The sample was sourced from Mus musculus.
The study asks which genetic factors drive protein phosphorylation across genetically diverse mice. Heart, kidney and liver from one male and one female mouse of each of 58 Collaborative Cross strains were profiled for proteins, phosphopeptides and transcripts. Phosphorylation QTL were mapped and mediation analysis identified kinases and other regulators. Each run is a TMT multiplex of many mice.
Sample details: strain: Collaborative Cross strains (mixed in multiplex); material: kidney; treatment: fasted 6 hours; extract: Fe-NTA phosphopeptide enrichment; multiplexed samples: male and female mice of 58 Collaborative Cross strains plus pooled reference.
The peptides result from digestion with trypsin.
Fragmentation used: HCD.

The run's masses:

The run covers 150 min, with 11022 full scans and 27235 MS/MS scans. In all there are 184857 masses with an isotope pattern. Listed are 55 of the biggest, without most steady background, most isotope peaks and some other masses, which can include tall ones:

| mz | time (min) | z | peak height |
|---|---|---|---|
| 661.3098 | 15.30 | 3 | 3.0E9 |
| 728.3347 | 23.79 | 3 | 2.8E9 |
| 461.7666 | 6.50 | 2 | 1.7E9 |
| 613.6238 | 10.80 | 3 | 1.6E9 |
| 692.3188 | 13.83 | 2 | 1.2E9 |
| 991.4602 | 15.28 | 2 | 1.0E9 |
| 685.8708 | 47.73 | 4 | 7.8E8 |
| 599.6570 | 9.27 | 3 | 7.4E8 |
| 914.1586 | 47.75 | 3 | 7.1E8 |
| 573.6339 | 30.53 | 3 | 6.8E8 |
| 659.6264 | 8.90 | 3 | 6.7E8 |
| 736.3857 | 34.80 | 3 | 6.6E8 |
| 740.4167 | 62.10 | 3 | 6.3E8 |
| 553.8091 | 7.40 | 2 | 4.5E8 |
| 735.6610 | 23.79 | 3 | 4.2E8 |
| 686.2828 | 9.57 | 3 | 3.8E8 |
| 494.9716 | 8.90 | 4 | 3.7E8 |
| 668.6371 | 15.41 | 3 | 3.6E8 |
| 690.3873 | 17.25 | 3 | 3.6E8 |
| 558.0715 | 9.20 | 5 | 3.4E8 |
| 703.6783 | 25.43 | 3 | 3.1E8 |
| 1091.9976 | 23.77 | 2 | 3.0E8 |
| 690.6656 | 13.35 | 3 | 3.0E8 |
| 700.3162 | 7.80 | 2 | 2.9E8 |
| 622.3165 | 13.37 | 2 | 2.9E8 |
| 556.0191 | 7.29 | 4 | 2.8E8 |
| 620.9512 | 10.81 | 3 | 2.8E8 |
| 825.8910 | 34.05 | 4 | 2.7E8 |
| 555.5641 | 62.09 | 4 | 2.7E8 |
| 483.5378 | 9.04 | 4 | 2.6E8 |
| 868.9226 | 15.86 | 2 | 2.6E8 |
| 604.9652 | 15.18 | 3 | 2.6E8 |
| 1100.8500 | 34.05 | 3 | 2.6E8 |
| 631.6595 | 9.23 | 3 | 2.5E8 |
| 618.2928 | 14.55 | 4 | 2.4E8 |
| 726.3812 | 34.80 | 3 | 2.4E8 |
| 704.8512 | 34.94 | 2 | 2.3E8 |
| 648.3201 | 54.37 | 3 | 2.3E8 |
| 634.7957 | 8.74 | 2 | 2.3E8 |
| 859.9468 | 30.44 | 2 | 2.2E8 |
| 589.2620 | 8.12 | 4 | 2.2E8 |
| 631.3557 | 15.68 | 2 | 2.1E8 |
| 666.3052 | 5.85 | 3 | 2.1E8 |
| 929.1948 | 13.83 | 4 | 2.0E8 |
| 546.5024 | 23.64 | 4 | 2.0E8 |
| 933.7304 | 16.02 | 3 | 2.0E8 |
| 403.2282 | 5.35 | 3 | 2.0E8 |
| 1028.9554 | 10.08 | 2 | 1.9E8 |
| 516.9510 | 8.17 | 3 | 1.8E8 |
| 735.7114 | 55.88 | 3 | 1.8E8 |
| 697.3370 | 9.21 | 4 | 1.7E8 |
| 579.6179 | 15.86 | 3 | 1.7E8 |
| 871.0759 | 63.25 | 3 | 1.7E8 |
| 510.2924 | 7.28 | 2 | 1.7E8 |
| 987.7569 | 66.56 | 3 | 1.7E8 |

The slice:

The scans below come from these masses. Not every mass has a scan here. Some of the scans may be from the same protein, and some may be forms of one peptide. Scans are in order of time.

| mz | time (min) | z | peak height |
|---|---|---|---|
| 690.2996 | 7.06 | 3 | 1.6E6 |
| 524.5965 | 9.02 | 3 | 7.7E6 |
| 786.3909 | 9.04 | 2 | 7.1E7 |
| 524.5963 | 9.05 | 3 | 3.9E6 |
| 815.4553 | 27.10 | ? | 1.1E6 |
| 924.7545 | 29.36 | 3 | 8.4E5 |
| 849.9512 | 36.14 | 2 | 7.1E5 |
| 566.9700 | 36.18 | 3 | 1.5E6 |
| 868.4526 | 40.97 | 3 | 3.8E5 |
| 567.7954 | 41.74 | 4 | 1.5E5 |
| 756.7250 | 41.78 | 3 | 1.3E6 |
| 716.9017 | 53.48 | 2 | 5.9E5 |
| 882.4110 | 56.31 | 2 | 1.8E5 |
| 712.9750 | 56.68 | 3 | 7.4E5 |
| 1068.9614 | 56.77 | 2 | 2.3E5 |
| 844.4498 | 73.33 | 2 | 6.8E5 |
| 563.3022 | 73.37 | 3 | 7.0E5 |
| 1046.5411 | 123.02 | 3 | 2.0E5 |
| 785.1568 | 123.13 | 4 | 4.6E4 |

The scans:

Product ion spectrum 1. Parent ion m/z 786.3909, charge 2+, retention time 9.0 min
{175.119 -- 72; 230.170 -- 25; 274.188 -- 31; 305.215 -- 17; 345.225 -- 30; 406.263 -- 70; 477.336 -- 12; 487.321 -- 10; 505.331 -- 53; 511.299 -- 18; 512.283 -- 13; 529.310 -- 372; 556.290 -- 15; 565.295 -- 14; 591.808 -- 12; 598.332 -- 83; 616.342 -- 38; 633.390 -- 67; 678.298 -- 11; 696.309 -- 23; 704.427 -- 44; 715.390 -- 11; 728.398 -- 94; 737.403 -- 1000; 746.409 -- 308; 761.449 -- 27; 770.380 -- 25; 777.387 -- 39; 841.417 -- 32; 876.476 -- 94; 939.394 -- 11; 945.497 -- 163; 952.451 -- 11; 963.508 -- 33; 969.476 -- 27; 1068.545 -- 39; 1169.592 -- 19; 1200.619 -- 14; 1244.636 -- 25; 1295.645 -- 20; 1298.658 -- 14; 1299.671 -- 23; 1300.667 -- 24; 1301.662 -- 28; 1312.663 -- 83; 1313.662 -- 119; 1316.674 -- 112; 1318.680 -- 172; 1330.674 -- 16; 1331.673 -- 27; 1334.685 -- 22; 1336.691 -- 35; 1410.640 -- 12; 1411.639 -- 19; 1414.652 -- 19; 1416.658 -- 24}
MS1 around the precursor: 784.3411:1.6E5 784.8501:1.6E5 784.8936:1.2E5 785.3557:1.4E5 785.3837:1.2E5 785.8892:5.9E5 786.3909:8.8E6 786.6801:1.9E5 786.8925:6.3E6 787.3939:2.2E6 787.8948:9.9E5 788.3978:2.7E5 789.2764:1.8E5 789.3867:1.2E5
Sequence: (+304.21)-TVQAGDS(+79.97)PSAVR, almost certain, 98%
Protein: Cadherin-related family member 5 (Cdhr5, Q8VHF2)
What each peak is:
{175.119 -- 72 <y1>; 230.170 -- 25 <?>; 274.188 -- 31 <y2>; 305.215 -- 17 <intact tag>; 345.225 -- 30 <y3>; 406.263 -- 70 <b1>; 477.336 -- 12 <a2>; 487.321 -- 10 <b2-H2O>; 505.331 -- 53 <b2>; 511.299 -- 18 <y5-H2O>; 512.283 -- 13 <y5-NH3>; 529.310 -- 372 <y5>; 556.290 -- 15 <?>; 565.295 -- 14 <?>; 591.808 -- 12 <?>; 598.332 -- 83 <y6-H3PO4>; 616.342 -- 38 <?>; 633.390 -- 67 <b3>; 678.298 -- 11 <y6-H2O>; 696.309 -- 23 <y6>; 704.427 -- 44 <b4>; 715.390 -- 11 <?>; 728.398 -- 94 <?>; 737.403 -- 1000 <precursor-H3PO4²⁺>; 746.409 -- 308 <?>; 761.449 -- 27 <b5>; 770.380 -- 25 <y8-H3PO4>; 777.387 -- 39 <precursor-H2O²⁺>; 841.417 -- 32 <y9-H3PO4>; 876.476 -- 94 <b6>; 939.394 -- 11 <y9>; 945.497 -- 163 <b7-H3PO4>; 952.451 -- 11 <?>; 963.508 -- 33 <?>; 969.476 -- 27 <y10-H3PO4>; 1068.545 -- 39 <y11-H3PO4>; 1169.592 -- 19 <?>; 1200.619 -- 14 <b10-H3PO4>; 1244.636 -- 25 <?>; 1295.645 -- 20 <?>; 1298.658 -- 14 <?>; 1299.671 -- 23 <?>; 1300.667 -- 24 <?>; 1301.662 -- 28 <?>; 1312.663 -- 83 <?>; 1313.662 -- 119 <?>; 1316.674 -- 112 <?>; 1318.680 -- 172 <?>; 1330.674 -- 16 <?>; 1331.673 -- 27 <?>; 1334.685 -- 22 <?>; 1336.691 -- 35 <?>; 1410.640 -- 12 <?>; 1411.639 -- 19 <?>; 1414.652 -- 19 <?>; 1416.658 -- 24 <?>}

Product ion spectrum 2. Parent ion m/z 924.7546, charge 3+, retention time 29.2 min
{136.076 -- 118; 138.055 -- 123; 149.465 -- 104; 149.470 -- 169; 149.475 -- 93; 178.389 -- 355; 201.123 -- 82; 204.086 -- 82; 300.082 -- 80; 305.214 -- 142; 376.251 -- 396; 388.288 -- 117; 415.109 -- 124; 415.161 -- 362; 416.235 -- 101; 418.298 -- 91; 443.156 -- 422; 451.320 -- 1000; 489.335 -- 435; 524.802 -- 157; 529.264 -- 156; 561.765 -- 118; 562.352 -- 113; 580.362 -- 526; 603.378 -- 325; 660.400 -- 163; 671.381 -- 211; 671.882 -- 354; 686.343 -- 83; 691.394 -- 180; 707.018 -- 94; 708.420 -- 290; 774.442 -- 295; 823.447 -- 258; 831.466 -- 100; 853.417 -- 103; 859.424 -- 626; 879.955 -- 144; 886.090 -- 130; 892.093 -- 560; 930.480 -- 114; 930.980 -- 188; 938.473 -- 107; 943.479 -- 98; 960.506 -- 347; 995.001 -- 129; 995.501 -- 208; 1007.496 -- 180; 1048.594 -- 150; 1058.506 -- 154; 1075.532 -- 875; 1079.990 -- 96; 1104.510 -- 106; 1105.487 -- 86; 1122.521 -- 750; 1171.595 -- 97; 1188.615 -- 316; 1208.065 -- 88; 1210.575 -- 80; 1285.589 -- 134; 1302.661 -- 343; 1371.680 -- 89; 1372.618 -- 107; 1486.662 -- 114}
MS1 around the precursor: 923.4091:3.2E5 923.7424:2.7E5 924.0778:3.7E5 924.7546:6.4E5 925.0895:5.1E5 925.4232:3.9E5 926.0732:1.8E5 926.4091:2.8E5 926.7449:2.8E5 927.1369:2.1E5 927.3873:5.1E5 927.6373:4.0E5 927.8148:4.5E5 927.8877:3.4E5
Sequence: (+304.21)-ALNGNGEDLNSYDS(+79.97)DDQEK(+304.21), almost certain, 99%
Protein: CAP-Gly domain-containing linker protein 1 (Clip1, Q922J3)
What each peak is:
{136.076 -- 118 <imm Y>; 138.055 -- 123 <?>; 149.465 -- 104 <?>; 149.470 -- 169 <?>; 149.475 -- 93 <?>; 178.389 -- 355 <?>; 201.123 -- 82 <?>; 204.086 -- 82 <?>; 300.082 -- 80 <?>; 305.214 -- 142 <intact tag>; 376.251 -- 396 <b1>; 388.288 -- 117 <?>; 415.109 -- 124 <?>; 415.161 -- 362 <?>; 416.235 -- 101 <?>; 418.298 -- 91 <?>; 443.156 -- 422 <?>; 451.320 -- 1000 <y1>; 489.335 -- 435 <b2>; 524.802 -- 157 <?>; 529.264 -- 156 <?>; 561.765 -- 118 <y7-H3PO4²⁺>; 562.352 -- 113 <y2-H2O>; 580.362 -- 526 <y2>; 603.378 -- 325 <b3>; 660.400 -- 163 <b4>; 671.381 -- 211 <?>; 671.882 -- 354 <?>; 686.343 -- 83 <?>; 691.394 -- 180 <y3-NH3>; 707.018 -- 94 <?>; 708.420 -- 290 <y3>; 774.442 -- 295 <b5>; 823.447 -- 258 <y4>; 831.466 -- 100 <b6>; 853.417 -- 103 <?>; 859.424 -- 626 <?>; 879.955 -- 144 <?>; 886.090 -- 130 <?>; 892.093 -- 560 <precursor-H3PO4³⁺>; 930.480 -- 114 <?>; 930.980 -- 188 <?>; 938.473 -- 107 <y5>; 943.479 -- 98 <b7-NH3>; 960.506 -- 347 <b7>; 995.001 -- 129 <?>; 995.501 -- 208 <?>; 1007.496 -- 180 <y6-H3PO4>; 1048.594 -- 150 <?>; 1058.506 -- 154 <b8-NH3>; 1075.532 -- 875 <b8>; 1079.990 -- 96 <?>; 1104.510 -- 106 <?>; 1105.487 -- 86 <?>; 1122.521 -- 750 <y7-H3PO4>; 1171.595 -- 97 <b9-NH3>; 1188.615 -- 316 <b9>; 1208.065 -- 88 <?>; 1210.575 -- 80 <?>; 1285.589 -- 134 <?>; 1302.661 -- 343 <b10>; 1371.680 -- 89 <b11-H2O>; 1372.618 -- 107 <?>; 1486.662 -- 114 <y10-H3PO4>}

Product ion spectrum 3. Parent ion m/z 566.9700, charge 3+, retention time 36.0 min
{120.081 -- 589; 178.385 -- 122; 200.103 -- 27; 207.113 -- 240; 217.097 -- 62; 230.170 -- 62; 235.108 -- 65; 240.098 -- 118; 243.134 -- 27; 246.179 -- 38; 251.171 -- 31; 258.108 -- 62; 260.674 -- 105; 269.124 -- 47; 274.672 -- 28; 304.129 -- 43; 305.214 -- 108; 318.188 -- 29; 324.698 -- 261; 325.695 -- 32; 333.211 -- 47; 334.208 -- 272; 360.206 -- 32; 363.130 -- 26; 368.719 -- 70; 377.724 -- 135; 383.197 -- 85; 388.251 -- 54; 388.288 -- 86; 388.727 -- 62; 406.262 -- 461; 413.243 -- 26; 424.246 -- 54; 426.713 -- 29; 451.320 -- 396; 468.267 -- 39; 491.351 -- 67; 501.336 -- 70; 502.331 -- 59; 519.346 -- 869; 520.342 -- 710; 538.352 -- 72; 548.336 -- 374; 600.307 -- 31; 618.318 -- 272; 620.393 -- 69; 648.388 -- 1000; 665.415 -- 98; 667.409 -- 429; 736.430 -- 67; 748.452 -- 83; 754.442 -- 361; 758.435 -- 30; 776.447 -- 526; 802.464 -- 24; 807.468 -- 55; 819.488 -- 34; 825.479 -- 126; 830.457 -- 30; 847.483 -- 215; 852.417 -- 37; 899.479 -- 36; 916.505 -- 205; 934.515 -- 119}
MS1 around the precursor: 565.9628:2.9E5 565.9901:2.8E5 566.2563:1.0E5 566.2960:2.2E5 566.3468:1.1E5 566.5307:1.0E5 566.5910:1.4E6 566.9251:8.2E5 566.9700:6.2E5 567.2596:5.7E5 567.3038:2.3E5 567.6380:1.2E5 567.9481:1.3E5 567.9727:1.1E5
Sequence: (+304.21)-TIEQASFS(+79.97)K(+304.21), almost certain, 99%
Protein: UbiE1 (Tmt1a, Q1XG79)
What each peak is:
{120.081 -- 589 <imm F>; 178.385 -- 122 <?>; 200.103 -- 27 <int QA>; 207.113 -- 240 <int SF-CO>; 217.097 -- 62 <int SF-H2O>; 230.170 -- 62 <?>; 235.108 -- 65 <int SF>; 240.098 -- 118 <int EQ-H2O>; 243.134 -- 27 <int IE>; 246.179 -- 38 <?>; 251.171 -- 31 <?>; 258.108 -- 62 <int EQ>; 260.674 -- 105 <y2-H3PO4²⁺>; 269.124 -- 47 <?>; 274.672 -- 28 <?>; 304.129 -- 43 <?>; 305.214 -- 108 <intact tag>; 318.188 -- 29 <?>; 324.698 -- 261 <?>; 325.695 -- 32 <?>; 333.211 -- 47 <?>; 334.208 -- 272 <y3-H3PO4²⁺>; 360.206 -- 32 <?>; 363.130 -- 26 <?>; 368.719 -- 70 <?>; 377.724 -- 135 <y4-H3PO4²⁺>; 383.197 -- 85 <y3²⁺>; 388.251 -- 54 <?>; 388.288 -- 86 <?>; 388.727 -- 62 <?>; 406.262 -- 461 <b1>; 413.243 -- 26 <y5-H3PO4²⁺>; 424.246 -- 54 <?>; 426.713 -- 29 <y4²⁺>; 451.320 -- 396 <y1>; 468.267 -- 39 <?>; 491.351 -- 67 <a2>; 501.336 -- 70 <b2-H2O>; 502.331 -- 59 <?>; 519.346 -- 869 <b2>; 520.342 -- 710 <y2-H3PO4>; 538.352 -- 72 <?>; 548.336 -- 374 <?>; 600.307 -- 31 <y2-H2O>; 618.318 -- 272 <y2>; 620.393 -- 69 <a3>; 648.388 -- 1000 <b3>; 665.415 -- 98 <?>; 667.409 -- 429 <y3-H3PO4>; 736.430 -- 67 <?>; 748.452 -- 83 <a4>; 754.442 -- 361 <y4-H3PO4>; 758.435 -- 30 <b4-H2O>; 776.447 -- 526 <b4>; 802.464 -- 24 <?>; 807.468 -- 55 <?>; 819.488 -- 34 <a5>; 825.479 -- 126 <y5-H3PO4>; 830.457 -- 30 <b5-NH3>; 847.483 -- 215 <b5>; 852.417 -- 37 <y4>; 899.479 -- 36 <?>; 916.505 -- 205 <b6-H2O>; 934.515 -- 119 <b6>}

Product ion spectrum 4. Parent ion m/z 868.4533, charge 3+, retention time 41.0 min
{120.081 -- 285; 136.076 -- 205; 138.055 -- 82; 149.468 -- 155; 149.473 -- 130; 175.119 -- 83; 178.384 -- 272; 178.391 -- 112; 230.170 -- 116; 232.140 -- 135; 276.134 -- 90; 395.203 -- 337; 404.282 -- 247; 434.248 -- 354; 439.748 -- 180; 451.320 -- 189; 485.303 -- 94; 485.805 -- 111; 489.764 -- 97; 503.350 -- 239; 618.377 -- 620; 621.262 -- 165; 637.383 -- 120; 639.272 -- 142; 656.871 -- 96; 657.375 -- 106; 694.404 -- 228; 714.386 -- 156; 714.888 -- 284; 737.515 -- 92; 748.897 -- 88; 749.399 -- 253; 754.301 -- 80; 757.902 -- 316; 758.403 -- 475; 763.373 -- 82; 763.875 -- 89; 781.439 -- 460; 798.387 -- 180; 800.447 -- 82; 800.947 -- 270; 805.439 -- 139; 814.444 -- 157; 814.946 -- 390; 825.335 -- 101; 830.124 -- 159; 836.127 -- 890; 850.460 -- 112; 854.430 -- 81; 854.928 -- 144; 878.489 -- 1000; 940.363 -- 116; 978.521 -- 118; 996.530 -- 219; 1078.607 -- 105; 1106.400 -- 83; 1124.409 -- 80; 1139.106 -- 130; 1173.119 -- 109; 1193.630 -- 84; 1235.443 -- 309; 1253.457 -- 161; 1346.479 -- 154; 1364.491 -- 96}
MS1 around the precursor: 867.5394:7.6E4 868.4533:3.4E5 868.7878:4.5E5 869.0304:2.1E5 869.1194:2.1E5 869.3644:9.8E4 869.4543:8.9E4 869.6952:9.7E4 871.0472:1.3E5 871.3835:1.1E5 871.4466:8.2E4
Sequence: no reliable match

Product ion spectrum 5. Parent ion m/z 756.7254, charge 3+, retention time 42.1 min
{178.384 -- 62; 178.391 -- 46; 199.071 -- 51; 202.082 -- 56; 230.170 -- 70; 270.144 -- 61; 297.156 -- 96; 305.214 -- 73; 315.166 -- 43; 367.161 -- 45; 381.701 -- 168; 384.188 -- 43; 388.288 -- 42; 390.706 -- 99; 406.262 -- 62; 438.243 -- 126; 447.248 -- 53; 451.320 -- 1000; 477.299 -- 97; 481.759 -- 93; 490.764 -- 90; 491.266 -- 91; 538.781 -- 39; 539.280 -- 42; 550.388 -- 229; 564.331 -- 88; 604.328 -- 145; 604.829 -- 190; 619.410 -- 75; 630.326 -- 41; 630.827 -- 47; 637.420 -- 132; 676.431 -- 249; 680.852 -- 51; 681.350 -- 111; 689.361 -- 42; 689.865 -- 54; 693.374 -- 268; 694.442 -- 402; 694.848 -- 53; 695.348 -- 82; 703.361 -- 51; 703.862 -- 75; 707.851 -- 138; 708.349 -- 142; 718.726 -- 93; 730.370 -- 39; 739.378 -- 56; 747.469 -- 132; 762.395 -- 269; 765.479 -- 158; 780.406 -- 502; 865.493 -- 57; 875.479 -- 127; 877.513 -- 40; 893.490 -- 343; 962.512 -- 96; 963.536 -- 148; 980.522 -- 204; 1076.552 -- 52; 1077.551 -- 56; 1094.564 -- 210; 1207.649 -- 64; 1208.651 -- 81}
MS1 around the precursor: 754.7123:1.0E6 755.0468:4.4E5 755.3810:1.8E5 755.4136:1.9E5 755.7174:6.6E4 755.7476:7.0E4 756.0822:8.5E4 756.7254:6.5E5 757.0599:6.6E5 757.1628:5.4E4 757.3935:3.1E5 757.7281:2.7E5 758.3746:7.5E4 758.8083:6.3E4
Sequence: (+304.21)-TASESISNLS(+79.97)EAGSVK(+304.21), highly likely, 95%
Protein: CAP-Gly domain-containing linker protein 1 (Clip1, Q922J3)
What each peak is:
{178.384 -- 62 <?>; 178.391 -- 46 <?>; 199.071 -- 51 <?>; 202.082 -- 56 <int SN>; 230.170 -- 70 <?>; 270.144 -- 61 <?>; 297.156 -- 96 <int ISN-H2O>; 305.214 -- 73 <intact tag>; 315.166 -- 43 <int ISN>; 367.161 -- 45 <?>; 381.701 -- 168 <?>; 384.188 -- 43 <?>; 388.288 -- 42 <?>; 390.706 -- 99 <?>; 406.262 -- 62 <b1>; 438.243 -- 126 <?>; 447.248 -- 53 <?>; 451.320 -- 1000 <y1>; 477.299 -- 97 <b2>; 481.759 -- 93 <?>; 490.764 -- 90 <?>; 491.266 -- 91 <?>; 538.781 -- 39 <?>; 539.280 -- 42 <?>; 550.388 -- 229 <y2>; 564.331 -- 88 <b3>; 604.328 -- 145 <?>; 604.829 -- 190 <?>; 619.410 -- 75 <y3-H2O>; 630.326 -- 41 <?>; 630.827 -- 47 <?>; 637.420 -- 132 <y3>; 676.431 -- 249 <y4-H2O>; 680.852 -- 51 <?>; 681.350 -- 111 <?>; 689.361 -- 42 <?>; 689.865 -- 54 <?>; 693.374 -- 268 <b4>; 694.442 -- 402 <y4>; 694.848 -- 53 <?>; 695.348 -- 82 <?>; 703.361 -- 51 <?>; 703.862 -- 75 <?>; 707.851 -- 138 <?>; 708.349 -- 142 <?>; 718.726 -- 93 <?>; 730.370 -- 39 <?>; 739.378 -- 56 <?>; 747.469 -- 132 <y5-H2O>; 762.395 -- 269 <b5-H2O>; 765.479 -- 158 <y5>; 780.406 -- 502 <b5>; 865.493 -- 57 <a6>; 875.479 -- 127 <b6-H2O>; 877.513 -- 40 <?>; 893.490 -- 343 <b6>; 962.512 -- 96 <b7-H2O>; 963.536 -- 148 <y7-H3PO4>; 980.522 -- 204 <b7>; 1076.552 -- 52 <b8-H2O>; 1077.551 -- 56 <b8-H2O 13C>; 1094.564 -- 210 <b8>; 1207.649 -- 64 <b9>; 1208.651 -- 81 <b9 13C>}

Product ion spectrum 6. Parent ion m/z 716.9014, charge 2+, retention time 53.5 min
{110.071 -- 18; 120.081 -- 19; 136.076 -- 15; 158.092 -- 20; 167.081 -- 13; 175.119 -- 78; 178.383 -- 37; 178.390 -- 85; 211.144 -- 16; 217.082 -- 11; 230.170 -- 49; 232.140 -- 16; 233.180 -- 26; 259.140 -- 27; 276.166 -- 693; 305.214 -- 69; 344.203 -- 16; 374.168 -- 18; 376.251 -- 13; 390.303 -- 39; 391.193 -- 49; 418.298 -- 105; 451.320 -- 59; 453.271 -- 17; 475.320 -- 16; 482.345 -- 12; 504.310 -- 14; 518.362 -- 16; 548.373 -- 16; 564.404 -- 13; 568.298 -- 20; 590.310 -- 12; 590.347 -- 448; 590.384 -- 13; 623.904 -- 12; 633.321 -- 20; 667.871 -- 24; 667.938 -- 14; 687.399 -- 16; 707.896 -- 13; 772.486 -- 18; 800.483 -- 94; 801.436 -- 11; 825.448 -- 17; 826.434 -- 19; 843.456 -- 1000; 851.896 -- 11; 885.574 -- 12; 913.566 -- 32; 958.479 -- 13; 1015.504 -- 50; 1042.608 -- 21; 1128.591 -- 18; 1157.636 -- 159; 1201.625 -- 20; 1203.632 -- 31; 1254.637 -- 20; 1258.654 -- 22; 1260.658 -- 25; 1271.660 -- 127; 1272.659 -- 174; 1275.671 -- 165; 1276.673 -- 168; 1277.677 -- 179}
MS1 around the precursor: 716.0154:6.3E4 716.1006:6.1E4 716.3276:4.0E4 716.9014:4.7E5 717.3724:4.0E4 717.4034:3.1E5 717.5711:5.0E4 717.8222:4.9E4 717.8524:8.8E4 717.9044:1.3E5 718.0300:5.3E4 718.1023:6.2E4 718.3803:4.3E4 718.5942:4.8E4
Sequence: (+304.21)-LGDPLLEDTR, almost certain, 99%
Protein: 4-trimethylaminobutyraldehyde dehydrogenase (Aldh9a1, Q9JLJ2)
What each peak is:
{110.071 -- 18 <?>; 120.081 -- 19 <?>; 136.076 -- 15 <?>; 158.092 -- 20 <y1-NH3>; 167.081 -- 13 <?>; 175.119 -- 78 <y1>; 178.383 -- 37 <?>; 178.390 -- 85 <?>; 211.144 -- 16 <int PL>; 217.082 -- 11 <int DT>; 230.170 -- 49 <?>; 232.140 -- 16 <?>; 233.180 -- 26 <?>; 259.140 -- 27 <y2-NH3>; 276.166 -- 693 <y2>; 305.214 -- 69 <intact tag>; 344.203 -- 16 <?>; 374.168 -- 18 <y3-NH3>; 376.251 -- 13 <?>; 390.303 -- 39 <a1>; 391.193 -- 49 <y3>; 418.298 -- 105 <b1>; 451.320 -- 59 <?>; 453.271 -- 17 <int PLLE>; 475.320 -- 16 <b2>; 482.345 -- 12 <?>; 504.310 -- 14 <?>; 518.362 -- 16 <?>; 548.373 -- 16 <?>; 564.404 -- 13 <?>; 568.298 -- 20 <int PLLED>; 590.310 -- 12 <?>; 590.347 -- 448 <b3>; 590.384 -- 13 <?>; 623.904 -- 12 <?>; 633.321 -- 20 <y5>; 667.871 -- 24 <?>; 667.938 -- 14 <?>; 687.399 -- 16 <b4>; 707.896 -- 13 <precursor-H2O²⁺>; 772.486 -- 18 <a5>; 800.483 -- 94 <b5>; 801.436 -- 11 <?>; 825.448 -- 17 <y7-H2O>; 826.434 -- 19 <y7-NH3>; 843.456 -- 1000 <y7>; 851.896 -- 11 <?>; 885.574 -- 12 <a6>; 913.566 -- 32 <b6>; 958.479 -- 13 <y8>; 1015.504 -- 50 <y9>; 1042.608 -- 21 <b7>; 1128.591 -- 18 <?>; 1157.636 -- 159 <b8>; 1201.625 -- 20 <?>; 1203.632 -- 31 <?>; 1254.637 -- 20 <?>; 1258.654 -- 22 <?>; 1260.658 -- 25 <?>; 1271.660 -- 127 <?>; 1272.659 -- 174 <?>; 1275.671 -- 165 <?>; 1276.673 -- 168 <?>; 1277.677 -- 179 <?>}

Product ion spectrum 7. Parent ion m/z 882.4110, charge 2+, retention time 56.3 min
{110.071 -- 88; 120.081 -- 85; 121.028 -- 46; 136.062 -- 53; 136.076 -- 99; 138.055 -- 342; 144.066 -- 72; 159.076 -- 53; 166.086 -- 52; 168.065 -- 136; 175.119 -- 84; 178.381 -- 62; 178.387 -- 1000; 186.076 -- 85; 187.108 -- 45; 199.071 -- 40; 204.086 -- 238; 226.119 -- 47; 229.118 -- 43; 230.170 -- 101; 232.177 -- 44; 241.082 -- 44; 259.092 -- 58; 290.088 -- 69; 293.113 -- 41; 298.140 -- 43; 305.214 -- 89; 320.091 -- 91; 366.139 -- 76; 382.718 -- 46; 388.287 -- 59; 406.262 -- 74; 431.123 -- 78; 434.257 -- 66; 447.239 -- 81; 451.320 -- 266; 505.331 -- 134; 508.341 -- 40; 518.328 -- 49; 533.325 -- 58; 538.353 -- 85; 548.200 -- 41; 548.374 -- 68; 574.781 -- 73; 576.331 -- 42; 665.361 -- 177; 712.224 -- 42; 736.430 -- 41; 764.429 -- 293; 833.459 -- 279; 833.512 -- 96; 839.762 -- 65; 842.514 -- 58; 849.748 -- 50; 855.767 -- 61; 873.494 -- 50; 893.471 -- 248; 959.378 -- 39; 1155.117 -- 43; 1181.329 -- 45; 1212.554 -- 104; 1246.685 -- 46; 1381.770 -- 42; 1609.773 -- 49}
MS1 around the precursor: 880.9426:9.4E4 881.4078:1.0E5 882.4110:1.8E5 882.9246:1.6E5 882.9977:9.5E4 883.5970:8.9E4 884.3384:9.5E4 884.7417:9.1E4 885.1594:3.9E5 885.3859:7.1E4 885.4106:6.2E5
Sequence: (+304.21)-TVC(+57.02)VEM(+15.99)GDVESAF, highly likely, 95%
Protein: 4-trimethylaminobutyraldehyde dehydrogenase (Aldh9a1, Q9JLJ2)
What each peak is:
{110.071 -- 88 <?>; 120.081 -- 85 <imm F>; 121.028 -- 46 <?>; 136.062 -- 53 <?>; 136.076 -- 99 <?>; 138.055 -- 342 <?>; 144.066 -- 72 <?>; 159.076 -- 53 <?>; 166.086 -- 52 <y1>; 168.065 -- 136 <?>; 175.119 -- 84 <?>; 178.381 -- 62 <?>; 178.387 -- 1000 <?>; 186.076 -- 85 <?>; 187.108 -- 45 <?>; 199.071 -- 40 <?>; 204.086 -- 238 <?>; 226.119 -- 47 <?>; 229.118 -- 43 <?>; 230.170 -- 101 <?>; 232.177 -- 44 <?>; 241.082 -- 44 <?>; 259.092 -- 58 <?>; 290.088 -- 69 <?>; 293.113 -- 41 <?>; 298.140 -- 43 <?>; 305.214 -- 89 <intact tag>; 320.091 -- 91 <?>; 366.139 -- 76 <?>; 382.718 -- 46 <?>; 388.287 -- 59 <?>; 406.262 -- 74 <b1>; 431.123 -- 78 <?>; 434.257 -- 66 <?>; 447.239 -- 81 <?>; 451.320 -- 266 <?>; 505.331 -- 134 <b2>; 508.341 -- 40 <?>; 518.328 -- 49 <?>; 533.325 -- 58 <?>; 538.353 -- 85 <?>; 548.200 -- 41 <?>; 548.374 -- 68 <?>; 574.781 -- 73 <?>; 576.331 -- 42 <?>; 665.361 -- 177 <b3>; 712.224 -- 42 <?>; 736.430 -- 41 <a4>; 764.429 -- 293 <b4>; 833.459 -- 279 <?>; 833.512 -- 96 <?>; 839.762 -- 65 <?>; 842.514 -- 58 <?>; 849.748 -- 50 <?>; 855.767 -- 61 <?>; 873.494 -- 50 <?>; 893.471 -- 248 <b5>; 959.378 -- 39 <?>; 1155.117 -- 43 <?>; 1181.329 -- 45 <?>; 1212.554 -- 104 <b8>; 1246.685 -- 46 <?>; 1381.770 -- 42 <?>; 1609.773 -- 49 <?>}

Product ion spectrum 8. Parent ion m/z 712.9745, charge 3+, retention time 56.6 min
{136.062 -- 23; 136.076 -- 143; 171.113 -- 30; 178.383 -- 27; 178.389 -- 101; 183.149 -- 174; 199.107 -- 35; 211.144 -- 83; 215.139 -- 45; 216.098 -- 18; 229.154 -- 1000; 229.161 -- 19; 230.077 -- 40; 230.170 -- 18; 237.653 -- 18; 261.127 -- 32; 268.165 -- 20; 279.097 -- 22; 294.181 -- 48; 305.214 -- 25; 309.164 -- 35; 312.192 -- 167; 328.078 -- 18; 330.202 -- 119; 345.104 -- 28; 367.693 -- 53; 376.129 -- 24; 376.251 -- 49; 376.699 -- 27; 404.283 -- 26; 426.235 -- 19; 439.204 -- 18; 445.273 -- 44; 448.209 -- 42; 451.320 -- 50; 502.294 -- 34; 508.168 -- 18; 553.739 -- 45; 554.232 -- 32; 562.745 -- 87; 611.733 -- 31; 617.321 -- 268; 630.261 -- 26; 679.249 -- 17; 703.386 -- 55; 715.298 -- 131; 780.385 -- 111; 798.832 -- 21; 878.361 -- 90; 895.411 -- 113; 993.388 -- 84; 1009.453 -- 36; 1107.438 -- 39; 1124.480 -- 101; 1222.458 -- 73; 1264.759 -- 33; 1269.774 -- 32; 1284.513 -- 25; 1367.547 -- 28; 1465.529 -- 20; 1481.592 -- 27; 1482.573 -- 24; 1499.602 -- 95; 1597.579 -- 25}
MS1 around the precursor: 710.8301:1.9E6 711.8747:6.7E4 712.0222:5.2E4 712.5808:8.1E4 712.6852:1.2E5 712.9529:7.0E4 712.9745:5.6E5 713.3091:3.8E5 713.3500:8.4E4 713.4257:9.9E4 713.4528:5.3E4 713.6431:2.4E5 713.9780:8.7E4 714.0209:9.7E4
Sequence: (+304.21)-AS(+79.97)GDYDNDC(+57.02)TNPITPL, almost certain, 99%
Protein: WD repeat-containing protein 48 (Wdr48, Q8BH57)
What each peak is:
{136.062 -- 23 <?>; 136.076 -- 143 <imm Y>; 171.113 -- 30 <int TP-CO>; 178.383 -- 27 <?>; 178.389 -- 101 <?>; 183.149 -- 174 <?>; 199.107 -- 35 <int TP>; 211.144 -- 83 <y2-H2O>; 215.139 -- 45 <int IT>; 216.098 -- 18 <int TN>; 229.154 -- 1000 <y2>; 229.161 -- 19 <?>; 230.077 -- 40 <int DN>; 230.170 -- 18 <?>; 237.653 -- 18 <?>; 261.127 -- 32 <?>; 268.165 -- 20 <?>; 279.097 -- 22 <int DY>; 294.181 -- 48 <?>; 305.214 -- 25 <intact tag>; 309.164 -- 35 <?>; 312.192 -- 167 <y3-H2O>; 328.078 -- 18 <?>; 330.202 -- 119 <y3>; 345.104 -- 28 <int DND>; 367.693 -- 53 <?>; 376.129 -- 24 <int C(+57.02)TN>; 376.251 -- 49 <b1>; 376.699 -- 27 <?>; 404.283 -- 26 <?>; 426.235 -- 19 <int TNPI>; 439.204 -- 18 <?>; 445.273 -- 44 <b2-H3PO4>; 448.209 -- 42 <?>; 451.320 -- 50 <?>; 502.294 -- 34 <b3-H3PO4>; 508.168 -- 18 <int DYDN>; 553.739 -- 45 <?>; 554.232 -- 32 <?>; 562.745 -- 87 <?>; 611.733 -- 31 <?>; 617.321 -- 268 <b4-H3PO4>; 630.261 -- 26 <?>; 679.249 -- 17 <?>; 703.386 -- 55 <?>; 715.298 -- 131 <b4>; 780.385 -- 111 <b5-H3PO4>; 798.832 -- 21 <?>; 878.361 -- 90 <b5>; 895.411 -- 113 <b6-H3PO4>; 993.388 -- 84 <b6>; 1009.453 -- 36 <b7-H3PO4>; 1107.438 -- 39 <b7>; 1124.480 -- 101 <b8-H3PO4>; 1222.458 -- 73 <b8>; 1264.759 -- 33 <?>; 1269.774 -- 32 <?>; 1284.513 -- 25 <b9-H3PO4>; 1367.547 -- 28 <?>; 1465.529 -- 20 <b10-H2O>; 1481.592 -- 27 <?>; 1482.573 -- 24 <?>; 1499.602 -- 95 <b11-H3PO4>; 1597.579 -- 25 <b11>}

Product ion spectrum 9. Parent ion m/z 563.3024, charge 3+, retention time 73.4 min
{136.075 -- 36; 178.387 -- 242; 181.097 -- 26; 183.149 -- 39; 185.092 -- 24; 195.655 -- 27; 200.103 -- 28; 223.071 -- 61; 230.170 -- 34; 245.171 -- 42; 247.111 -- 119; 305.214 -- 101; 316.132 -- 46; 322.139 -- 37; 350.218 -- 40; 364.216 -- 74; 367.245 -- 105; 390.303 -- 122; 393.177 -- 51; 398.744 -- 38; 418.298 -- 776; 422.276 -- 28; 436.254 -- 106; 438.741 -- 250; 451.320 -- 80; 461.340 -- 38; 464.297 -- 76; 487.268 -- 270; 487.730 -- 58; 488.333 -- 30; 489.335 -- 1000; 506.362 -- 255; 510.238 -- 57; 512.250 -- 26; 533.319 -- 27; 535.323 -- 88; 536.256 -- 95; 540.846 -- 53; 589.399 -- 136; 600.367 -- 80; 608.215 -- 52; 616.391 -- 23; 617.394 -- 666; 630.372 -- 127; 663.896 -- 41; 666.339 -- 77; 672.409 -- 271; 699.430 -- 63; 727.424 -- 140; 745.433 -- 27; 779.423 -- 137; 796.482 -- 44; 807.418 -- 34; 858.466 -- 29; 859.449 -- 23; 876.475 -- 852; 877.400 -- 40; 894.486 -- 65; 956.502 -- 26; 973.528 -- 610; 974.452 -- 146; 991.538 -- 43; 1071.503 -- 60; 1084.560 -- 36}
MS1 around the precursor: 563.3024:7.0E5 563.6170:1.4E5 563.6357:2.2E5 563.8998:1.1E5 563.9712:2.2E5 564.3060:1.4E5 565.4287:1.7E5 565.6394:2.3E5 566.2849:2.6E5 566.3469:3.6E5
Sequence: (+304.21)-LAQPPLRPPS(+79.97)PM, almost certain, 99%
Protein: Cadherin-related family member 5 (Cdhr5, Q8VHF2)
What each peak is:
{136.075 -- 36 <?>; 178.387 -- 242 <?>; 181.097 -- 26 <?>; 183.149 -- 39 <?>; 185.092 -- 24 <?>; 195.655 -- 27 <?>; 200.103 -- 28 <int AQ>; 223.071 -- 61 <?>; 230.170 -- 34 <?>; 245.171 -- 42 <?>; 247.111 -- 119 <y2>; 305.214 -- 101 <intact tag>; 316.132 -- 46 <y3-H3PO4>; 322.139 -- 37 <?>; 350.218 -- 40 <?>; 364.216 -- 74 <?>; 367.245 -- 105 <int PLR>; 390.303 -- 122 <a1>; 393.177 -- 51 <?>; 398.744 -- 38 <?>; 418.298 -- 776 <b1>; 422.276 -- 28 <?>; 436.254 -- 106 <int QPPL>; 438.741 -- 250 <y8-H3PO4²⁺>; 451.320 -- 80 <?>; 461.340 -- 38 <a2>; 464.297 -- 76 <int PPLR>; 487.268 -- 270 <y9-H3PO4²⁺>; 487.730 -- 58 <y8²⁺>; 488.333 -- 30 <?>; 489.335 -- 1000 <b2>; 506.362 -- 255 <?>; 510.238 -- 57 <y5-H3PO4>; 512.250 -- 26 <?>; 533.319 -- 27 <?>; 535.323 -- 88 <?>; 536.256 -- 95 <y9²⁺>; 540.846 -- 53 <b7²⁺>; 589.399 -- 136 <a3>; 600.367 -- 80 <b3-NH3>; 608.215 -- 52 <y5>; 616.391 -- 23 <?>; 617.394 -- 666 <b3>; 630.372 -- 127 <?>; 663.896 -- 41 <?>; 666.339 -- 77 <y6-H3PO4>; 672.409 -- 271 <b10-H3PO4²⁺>; 699.430 -- 63 <?>; 727.424 -- 140 <?>; 745.433 -- 27 <?>; 779.423 -- 137 <y7-H3PO4>; 796.482 -- 44 <?>; 807.418 -- 34 <?>; 858.466 -- 29 <?>; 859.449 -- 23 <?>; 876.475 -- 852 <y8-H3PO4>; 877.400 -- 40 <y7>; 894.486 -- 65 <?>; 956.502 -- 26 <?>; 973.528 -- 610 <y9-H3PO4>; 974.452 -- 146 <y8>; 991.538 -- 43 <?>; 1071.503 -- 60 <y9>; 1084.560 -- 36 <?>}

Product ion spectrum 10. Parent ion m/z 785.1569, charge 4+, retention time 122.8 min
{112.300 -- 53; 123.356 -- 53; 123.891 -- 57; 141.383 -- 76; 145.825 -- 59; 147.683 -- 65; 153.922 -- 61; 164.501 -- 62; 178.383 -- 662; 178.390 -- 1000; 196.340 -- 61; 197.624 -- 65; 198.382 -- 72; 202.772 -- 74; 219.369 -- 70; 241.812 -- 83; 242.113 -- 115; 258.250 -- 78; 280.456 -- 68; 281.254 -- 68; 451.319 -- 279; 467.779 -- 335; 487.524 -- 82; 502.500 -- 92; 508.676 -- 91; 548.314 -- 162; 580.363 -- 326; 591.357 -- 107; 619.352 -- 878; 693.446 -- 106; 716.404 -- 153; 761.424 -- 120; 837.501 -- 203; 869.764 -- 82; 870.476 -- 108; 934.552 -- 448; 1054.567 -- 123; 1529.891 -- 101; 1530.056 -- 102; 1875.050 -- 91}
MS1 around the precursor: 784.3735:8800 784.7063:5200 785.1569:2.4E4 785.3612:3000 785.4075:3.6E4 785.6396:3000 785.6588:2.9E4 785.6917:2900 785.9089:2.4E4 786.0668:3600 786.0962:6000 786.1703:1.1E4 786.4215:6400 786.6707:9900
Sequence: (+304.21)-GWAPPGPSPS(+79.97)SGALDLLDTPSGLEK(+304.21), less likely, 30% / (+304.21)-GWAPPGPSPSS(+79.97)GALDLLDTPSGLEK(+304.21), less likely, 30% / (+304.21)-GWAPPGPSPSSGALDLLDT(+79.97)PSGLEK(+304.21), less likely, 25% / (+304.21)-GWAPPGPS(+79.97)PSSGALDLLDTPSGLEK(+304.21), less likely, 5%
Protein: Zinc finger MYM-type protein 3 (Zmym3, Q9JLM4)
What each peak is (best match):
{112.300 -- 53 <?>; 123.356 -- 53 <?>; 123.891 -- 57 <?>; 141.383 -- 76 <?>; 145.825 -- 59 <?>; 147.683 -- 65 <?>; 153.922 -- 61 <?>; 164.501 -- 62 <?>; 178.383 -- 662 <?>; 178.390 -- 1000 <?>; 196.340 -- 61 <?>; 197.624 -- 65 <?>; 198.382 -- 72 <?>; 202.772 -- 74 <?>; 219.369 -- 70 <?>; 241.812 -- 83 <?>; 242.113 -- 115 <int GPS>; 258.250 -- 78 <?>; 280.456 -- 68 <?>; 281.254 -- 68 <?>; 451.319 -- 279 <y1>; 467.779 -- 335 <y6²⁺>; 487.524 -- 82 <?>; 502.500 -- 92 <?>; 508.676 -- 91 <?>; 548.314 -- 162 <b2>; 580.363 -- 326 <y2>; 591.357 -- 107 <a3>; 619.352 -- 878 <b3>; 693.446 -- 106 <y3>; 716.404 -- 153 <b4>; 761.424 -- 120 <?>; 837.501 -- 203 <y5>; 869.764 -- 82 <?>; 870.476 -- 108 <b6>; 934.552 -- 448 <y6>; 1054.567 -- 123 <b8>; 1529.891 -- 101 <?>; 1530.056 -- 102 <?>; 1875.050 -- 91 <?>}

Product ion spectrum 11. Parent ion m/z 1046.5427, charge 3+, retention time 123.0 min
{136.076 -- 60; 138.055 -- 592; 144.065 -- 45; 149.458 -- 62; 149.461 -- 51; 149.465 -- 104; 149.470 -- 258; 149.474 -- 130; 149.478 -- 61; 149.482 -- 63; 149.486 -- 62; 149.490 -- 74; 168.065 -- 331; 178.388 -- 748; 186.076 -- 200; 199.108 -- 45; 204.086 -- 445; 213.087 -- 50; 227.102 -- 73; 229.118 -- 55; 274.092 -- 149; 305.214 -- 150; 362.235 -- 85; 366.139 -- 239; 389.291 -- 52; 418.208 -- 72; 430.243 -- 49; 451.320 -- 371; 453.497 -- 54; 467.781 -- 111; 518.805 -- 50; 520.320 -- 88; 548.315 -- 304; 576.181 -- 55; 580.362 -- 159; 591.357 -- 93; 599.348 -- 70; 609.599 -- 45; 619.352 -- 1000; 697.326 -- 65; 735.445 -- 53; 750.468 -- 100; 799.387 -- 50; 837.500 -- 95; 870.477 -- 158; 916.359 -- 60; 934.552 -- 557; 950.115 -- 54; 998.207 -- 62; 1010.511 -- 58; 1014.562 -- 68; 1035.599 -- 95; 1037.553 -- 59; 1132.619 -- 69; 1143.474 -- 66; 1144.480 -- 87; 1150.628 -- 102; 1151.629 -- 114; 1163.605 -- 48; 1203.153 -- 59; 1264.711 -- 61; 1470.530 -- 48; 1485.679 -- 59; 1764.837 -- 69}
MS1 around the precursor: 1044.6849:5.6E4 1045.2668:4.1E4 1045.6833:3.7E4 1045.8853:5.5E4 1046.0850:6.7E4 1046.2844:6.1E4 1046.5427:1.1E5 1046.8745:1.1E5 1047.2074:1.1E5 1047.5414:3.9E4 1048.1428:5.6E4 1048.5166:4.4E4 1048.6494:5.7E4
Sequence: (+304.21)-GWAPPGPS(+79.97)PSSGALDLLDTPSGLEK(+304.21), about even, 50% / (+304.21)-GWAPPGPSPSS(+79.97)GALDLLDTPSGLEK(+304.21), less likely, 20% / (+304.21)-GWAPPGPSPS(+79.97)SGALDLLDTPSGLEK(+304.21), less likely, 20%
Protein: Zinc finger MYM-type protein 3 (Zmym3, Q9JLM4)
What each peak is (best match):
{136.076 -- 60 <?>; 138.055 -- 592 <?>; 144.065 -- 45 <?>; 149.458 -- 62 <?>; 149.461 -- 51 <?>; 149.465 -- 104 <?>; 149.470 -- 258 <?>; 149.474 -- 130 <?>; 149.478 -- 61 <?>; 149.482 -- 63 <?>; 149.486 -- 62 <?>; 149.490 -- 74 <?>; 168.065 -- 331 <?>; 178.388 -- 748 <?>; 186.076 -- 200 <?>; 199.108 -- 45 <?>; 204.086 -- 445 <?>; 213.087 -- 50 <?>; 227.102 -- 73 <?>; 229.118 -- 55 <?>; 274.092 -- 149 <?>; 305.214 -- 150 <intact tag>; 362.235 -- 85 <b1>; 366.139 -- 239 <?>; 389.291 -- 52 <?>; 418.208 -- 72 <?>; 430.243 -- 49 <?>; 451.320 -- 371 <y1>; 453.497 -- 54 <?>; 467.781 -- 111 <y6²⁺>; 518.805 -- 50 <?>; 520.320 -- 88 <a2>; 548.315 -- 304 <b2>; 576.181 -- 55 <?>; 580.362 -- 159 <y2>; 591.357 -- 93 <a3>; 599.348 -- 70 <?>; 609.599 -- 45 <?>; 619.352 -- 1000 <b3>; 697.326 -- 65 <?>; 735.445 -- 53 <?>; 750.468 -- 100 <y4>; 799.387 -- 50 <?>; 837.500 -- 95 <y5>; 870.477 -- 158 <b6>; 916.359 -- 60 <?>; 934.552 -- 557 <y6>; 950.115 -- 54 <?>; 998.207 -- 62 <?>; 1010.511 -- 58 <?>; 1014.562 -- 68 <?>; 1035.599 -- 95 <y7>; 1037.553 -- 59 <?>; 1132.619 -- 69 <y8-H2O>; 1143.474 -- 66 <?>; 1144.480 -- 87 <?>; 1150.628 -- 102 <y8>; 1151.629 -- 114 <y8 13C>; 1163.605 -- 48 <?>; 1203.153 -- 59 <?>; 1264.711 -- 61 <?>; 1470.530 -- 48 <?>; 1485.679 -- 59 <?>; 1764.837 -- 69 <?>}

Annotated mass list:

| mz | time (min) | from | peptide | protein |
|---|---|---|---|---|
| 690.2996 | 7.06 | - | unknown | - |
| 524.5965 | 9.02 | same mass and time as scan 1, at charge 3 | (+304.21)-TVQAGDS(+79.97)PSAVR | Cdhr5 |
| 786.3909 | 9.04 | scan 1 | (+304.21)-TVQAGDS(+79.97)PSAVR | Cdhr5 |
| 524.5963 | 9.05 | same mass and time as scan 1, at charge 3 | (+304.21)-TVQAGDS(+79.97)PSAVR | Cdhr5 |
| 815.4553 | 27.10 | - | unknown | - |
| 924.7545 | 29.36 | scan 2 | (+304.21)-ALNGNGEDLNSYDS(+79.97)DDQEK(+304.21) | Clip1 |
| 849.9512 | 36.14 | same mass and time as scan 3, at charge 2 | (+304.21)-TIEQASFS(+79.97)K(+304.21) | Tmt1a |
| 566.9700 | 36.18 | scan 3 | (+304.21)-TIEQASFS(+79.97)K(+304.21) | Tmt1a |
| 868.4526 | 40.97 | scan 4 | unknown | - |
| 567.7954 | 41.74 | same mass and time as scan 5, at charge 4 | (+304.21)-TASESISNLS(+79.97)EAGSVK(+304.21) | Clip1 |
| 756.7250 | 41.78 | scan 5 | (+304.21)-TASESISNLS(+79.97)EAGSVK(+304.21) | Clip1 |
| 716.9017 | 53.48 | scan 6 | (+304.21)-LGDPLLEDTR | Aldh9a1 |
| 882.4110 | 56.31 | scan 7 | (+304.21)-TVC(+57.02)VEM(+15.99)GDVESAF | Aldh9a1 |
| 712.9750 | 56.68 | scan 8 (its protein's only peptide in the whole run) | (+304.21)-AS(+79.97)GDYDNDC(+57.02)TNPITPL | Wdr48 (rests on one peptide) |
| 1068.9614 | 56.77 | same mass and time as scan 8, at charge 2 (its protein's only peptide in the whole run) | (+304.21)-AS(+79.97)GDYDNDC(+57.02)TNPITPL | Wdr48 (rests on one peptide) |
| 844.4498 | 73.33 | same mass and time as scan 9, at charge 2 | (+304.21)-LAQPPLRPPS(+79.97)PM | Cdhr5 |
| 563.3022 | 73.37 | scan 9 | (+304.21)-LAQPPLRPPS(+79.97)PM | Cdhr5 |
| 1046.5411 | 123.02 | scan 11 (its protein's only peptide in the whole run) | (+304.21)-GWAPPGPS(+79.97)PSSGALDLLDTPSGLEK(+304.21) (site uncertain) | Zmym3 (rests on one peptide) |
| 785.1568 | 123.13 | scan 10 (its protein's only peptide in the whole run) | (+304.21)-GWAPPGPSPS(+79.97)SGALDLLDTPSGLEK(+304.21) (site uncertain) | Zmym3 (rests on one peptide) |

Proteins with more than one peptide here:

- Scans 1 and 9: 2 peptides of Cadherin-related family member 5 (Cdhr5, Q8VHF2). These scans cover residues 712-723 and 747-758 of its 831 residues.
- Scans 2 and 5: 2 peptides of CAP-Gly domain-containing linker protein 1 (Clip1, Q922J3). These scans cover residues 190-205 and 1304-1322 of its 1391 residues.
- Scans 6 and 7: 2 peptides of 4-trimethylaminobutyraldehyde dehydrogenase (Aldh9a1, Q9JLJ2). These scans cover residues 317-326 and 482-494 of its 494 residues.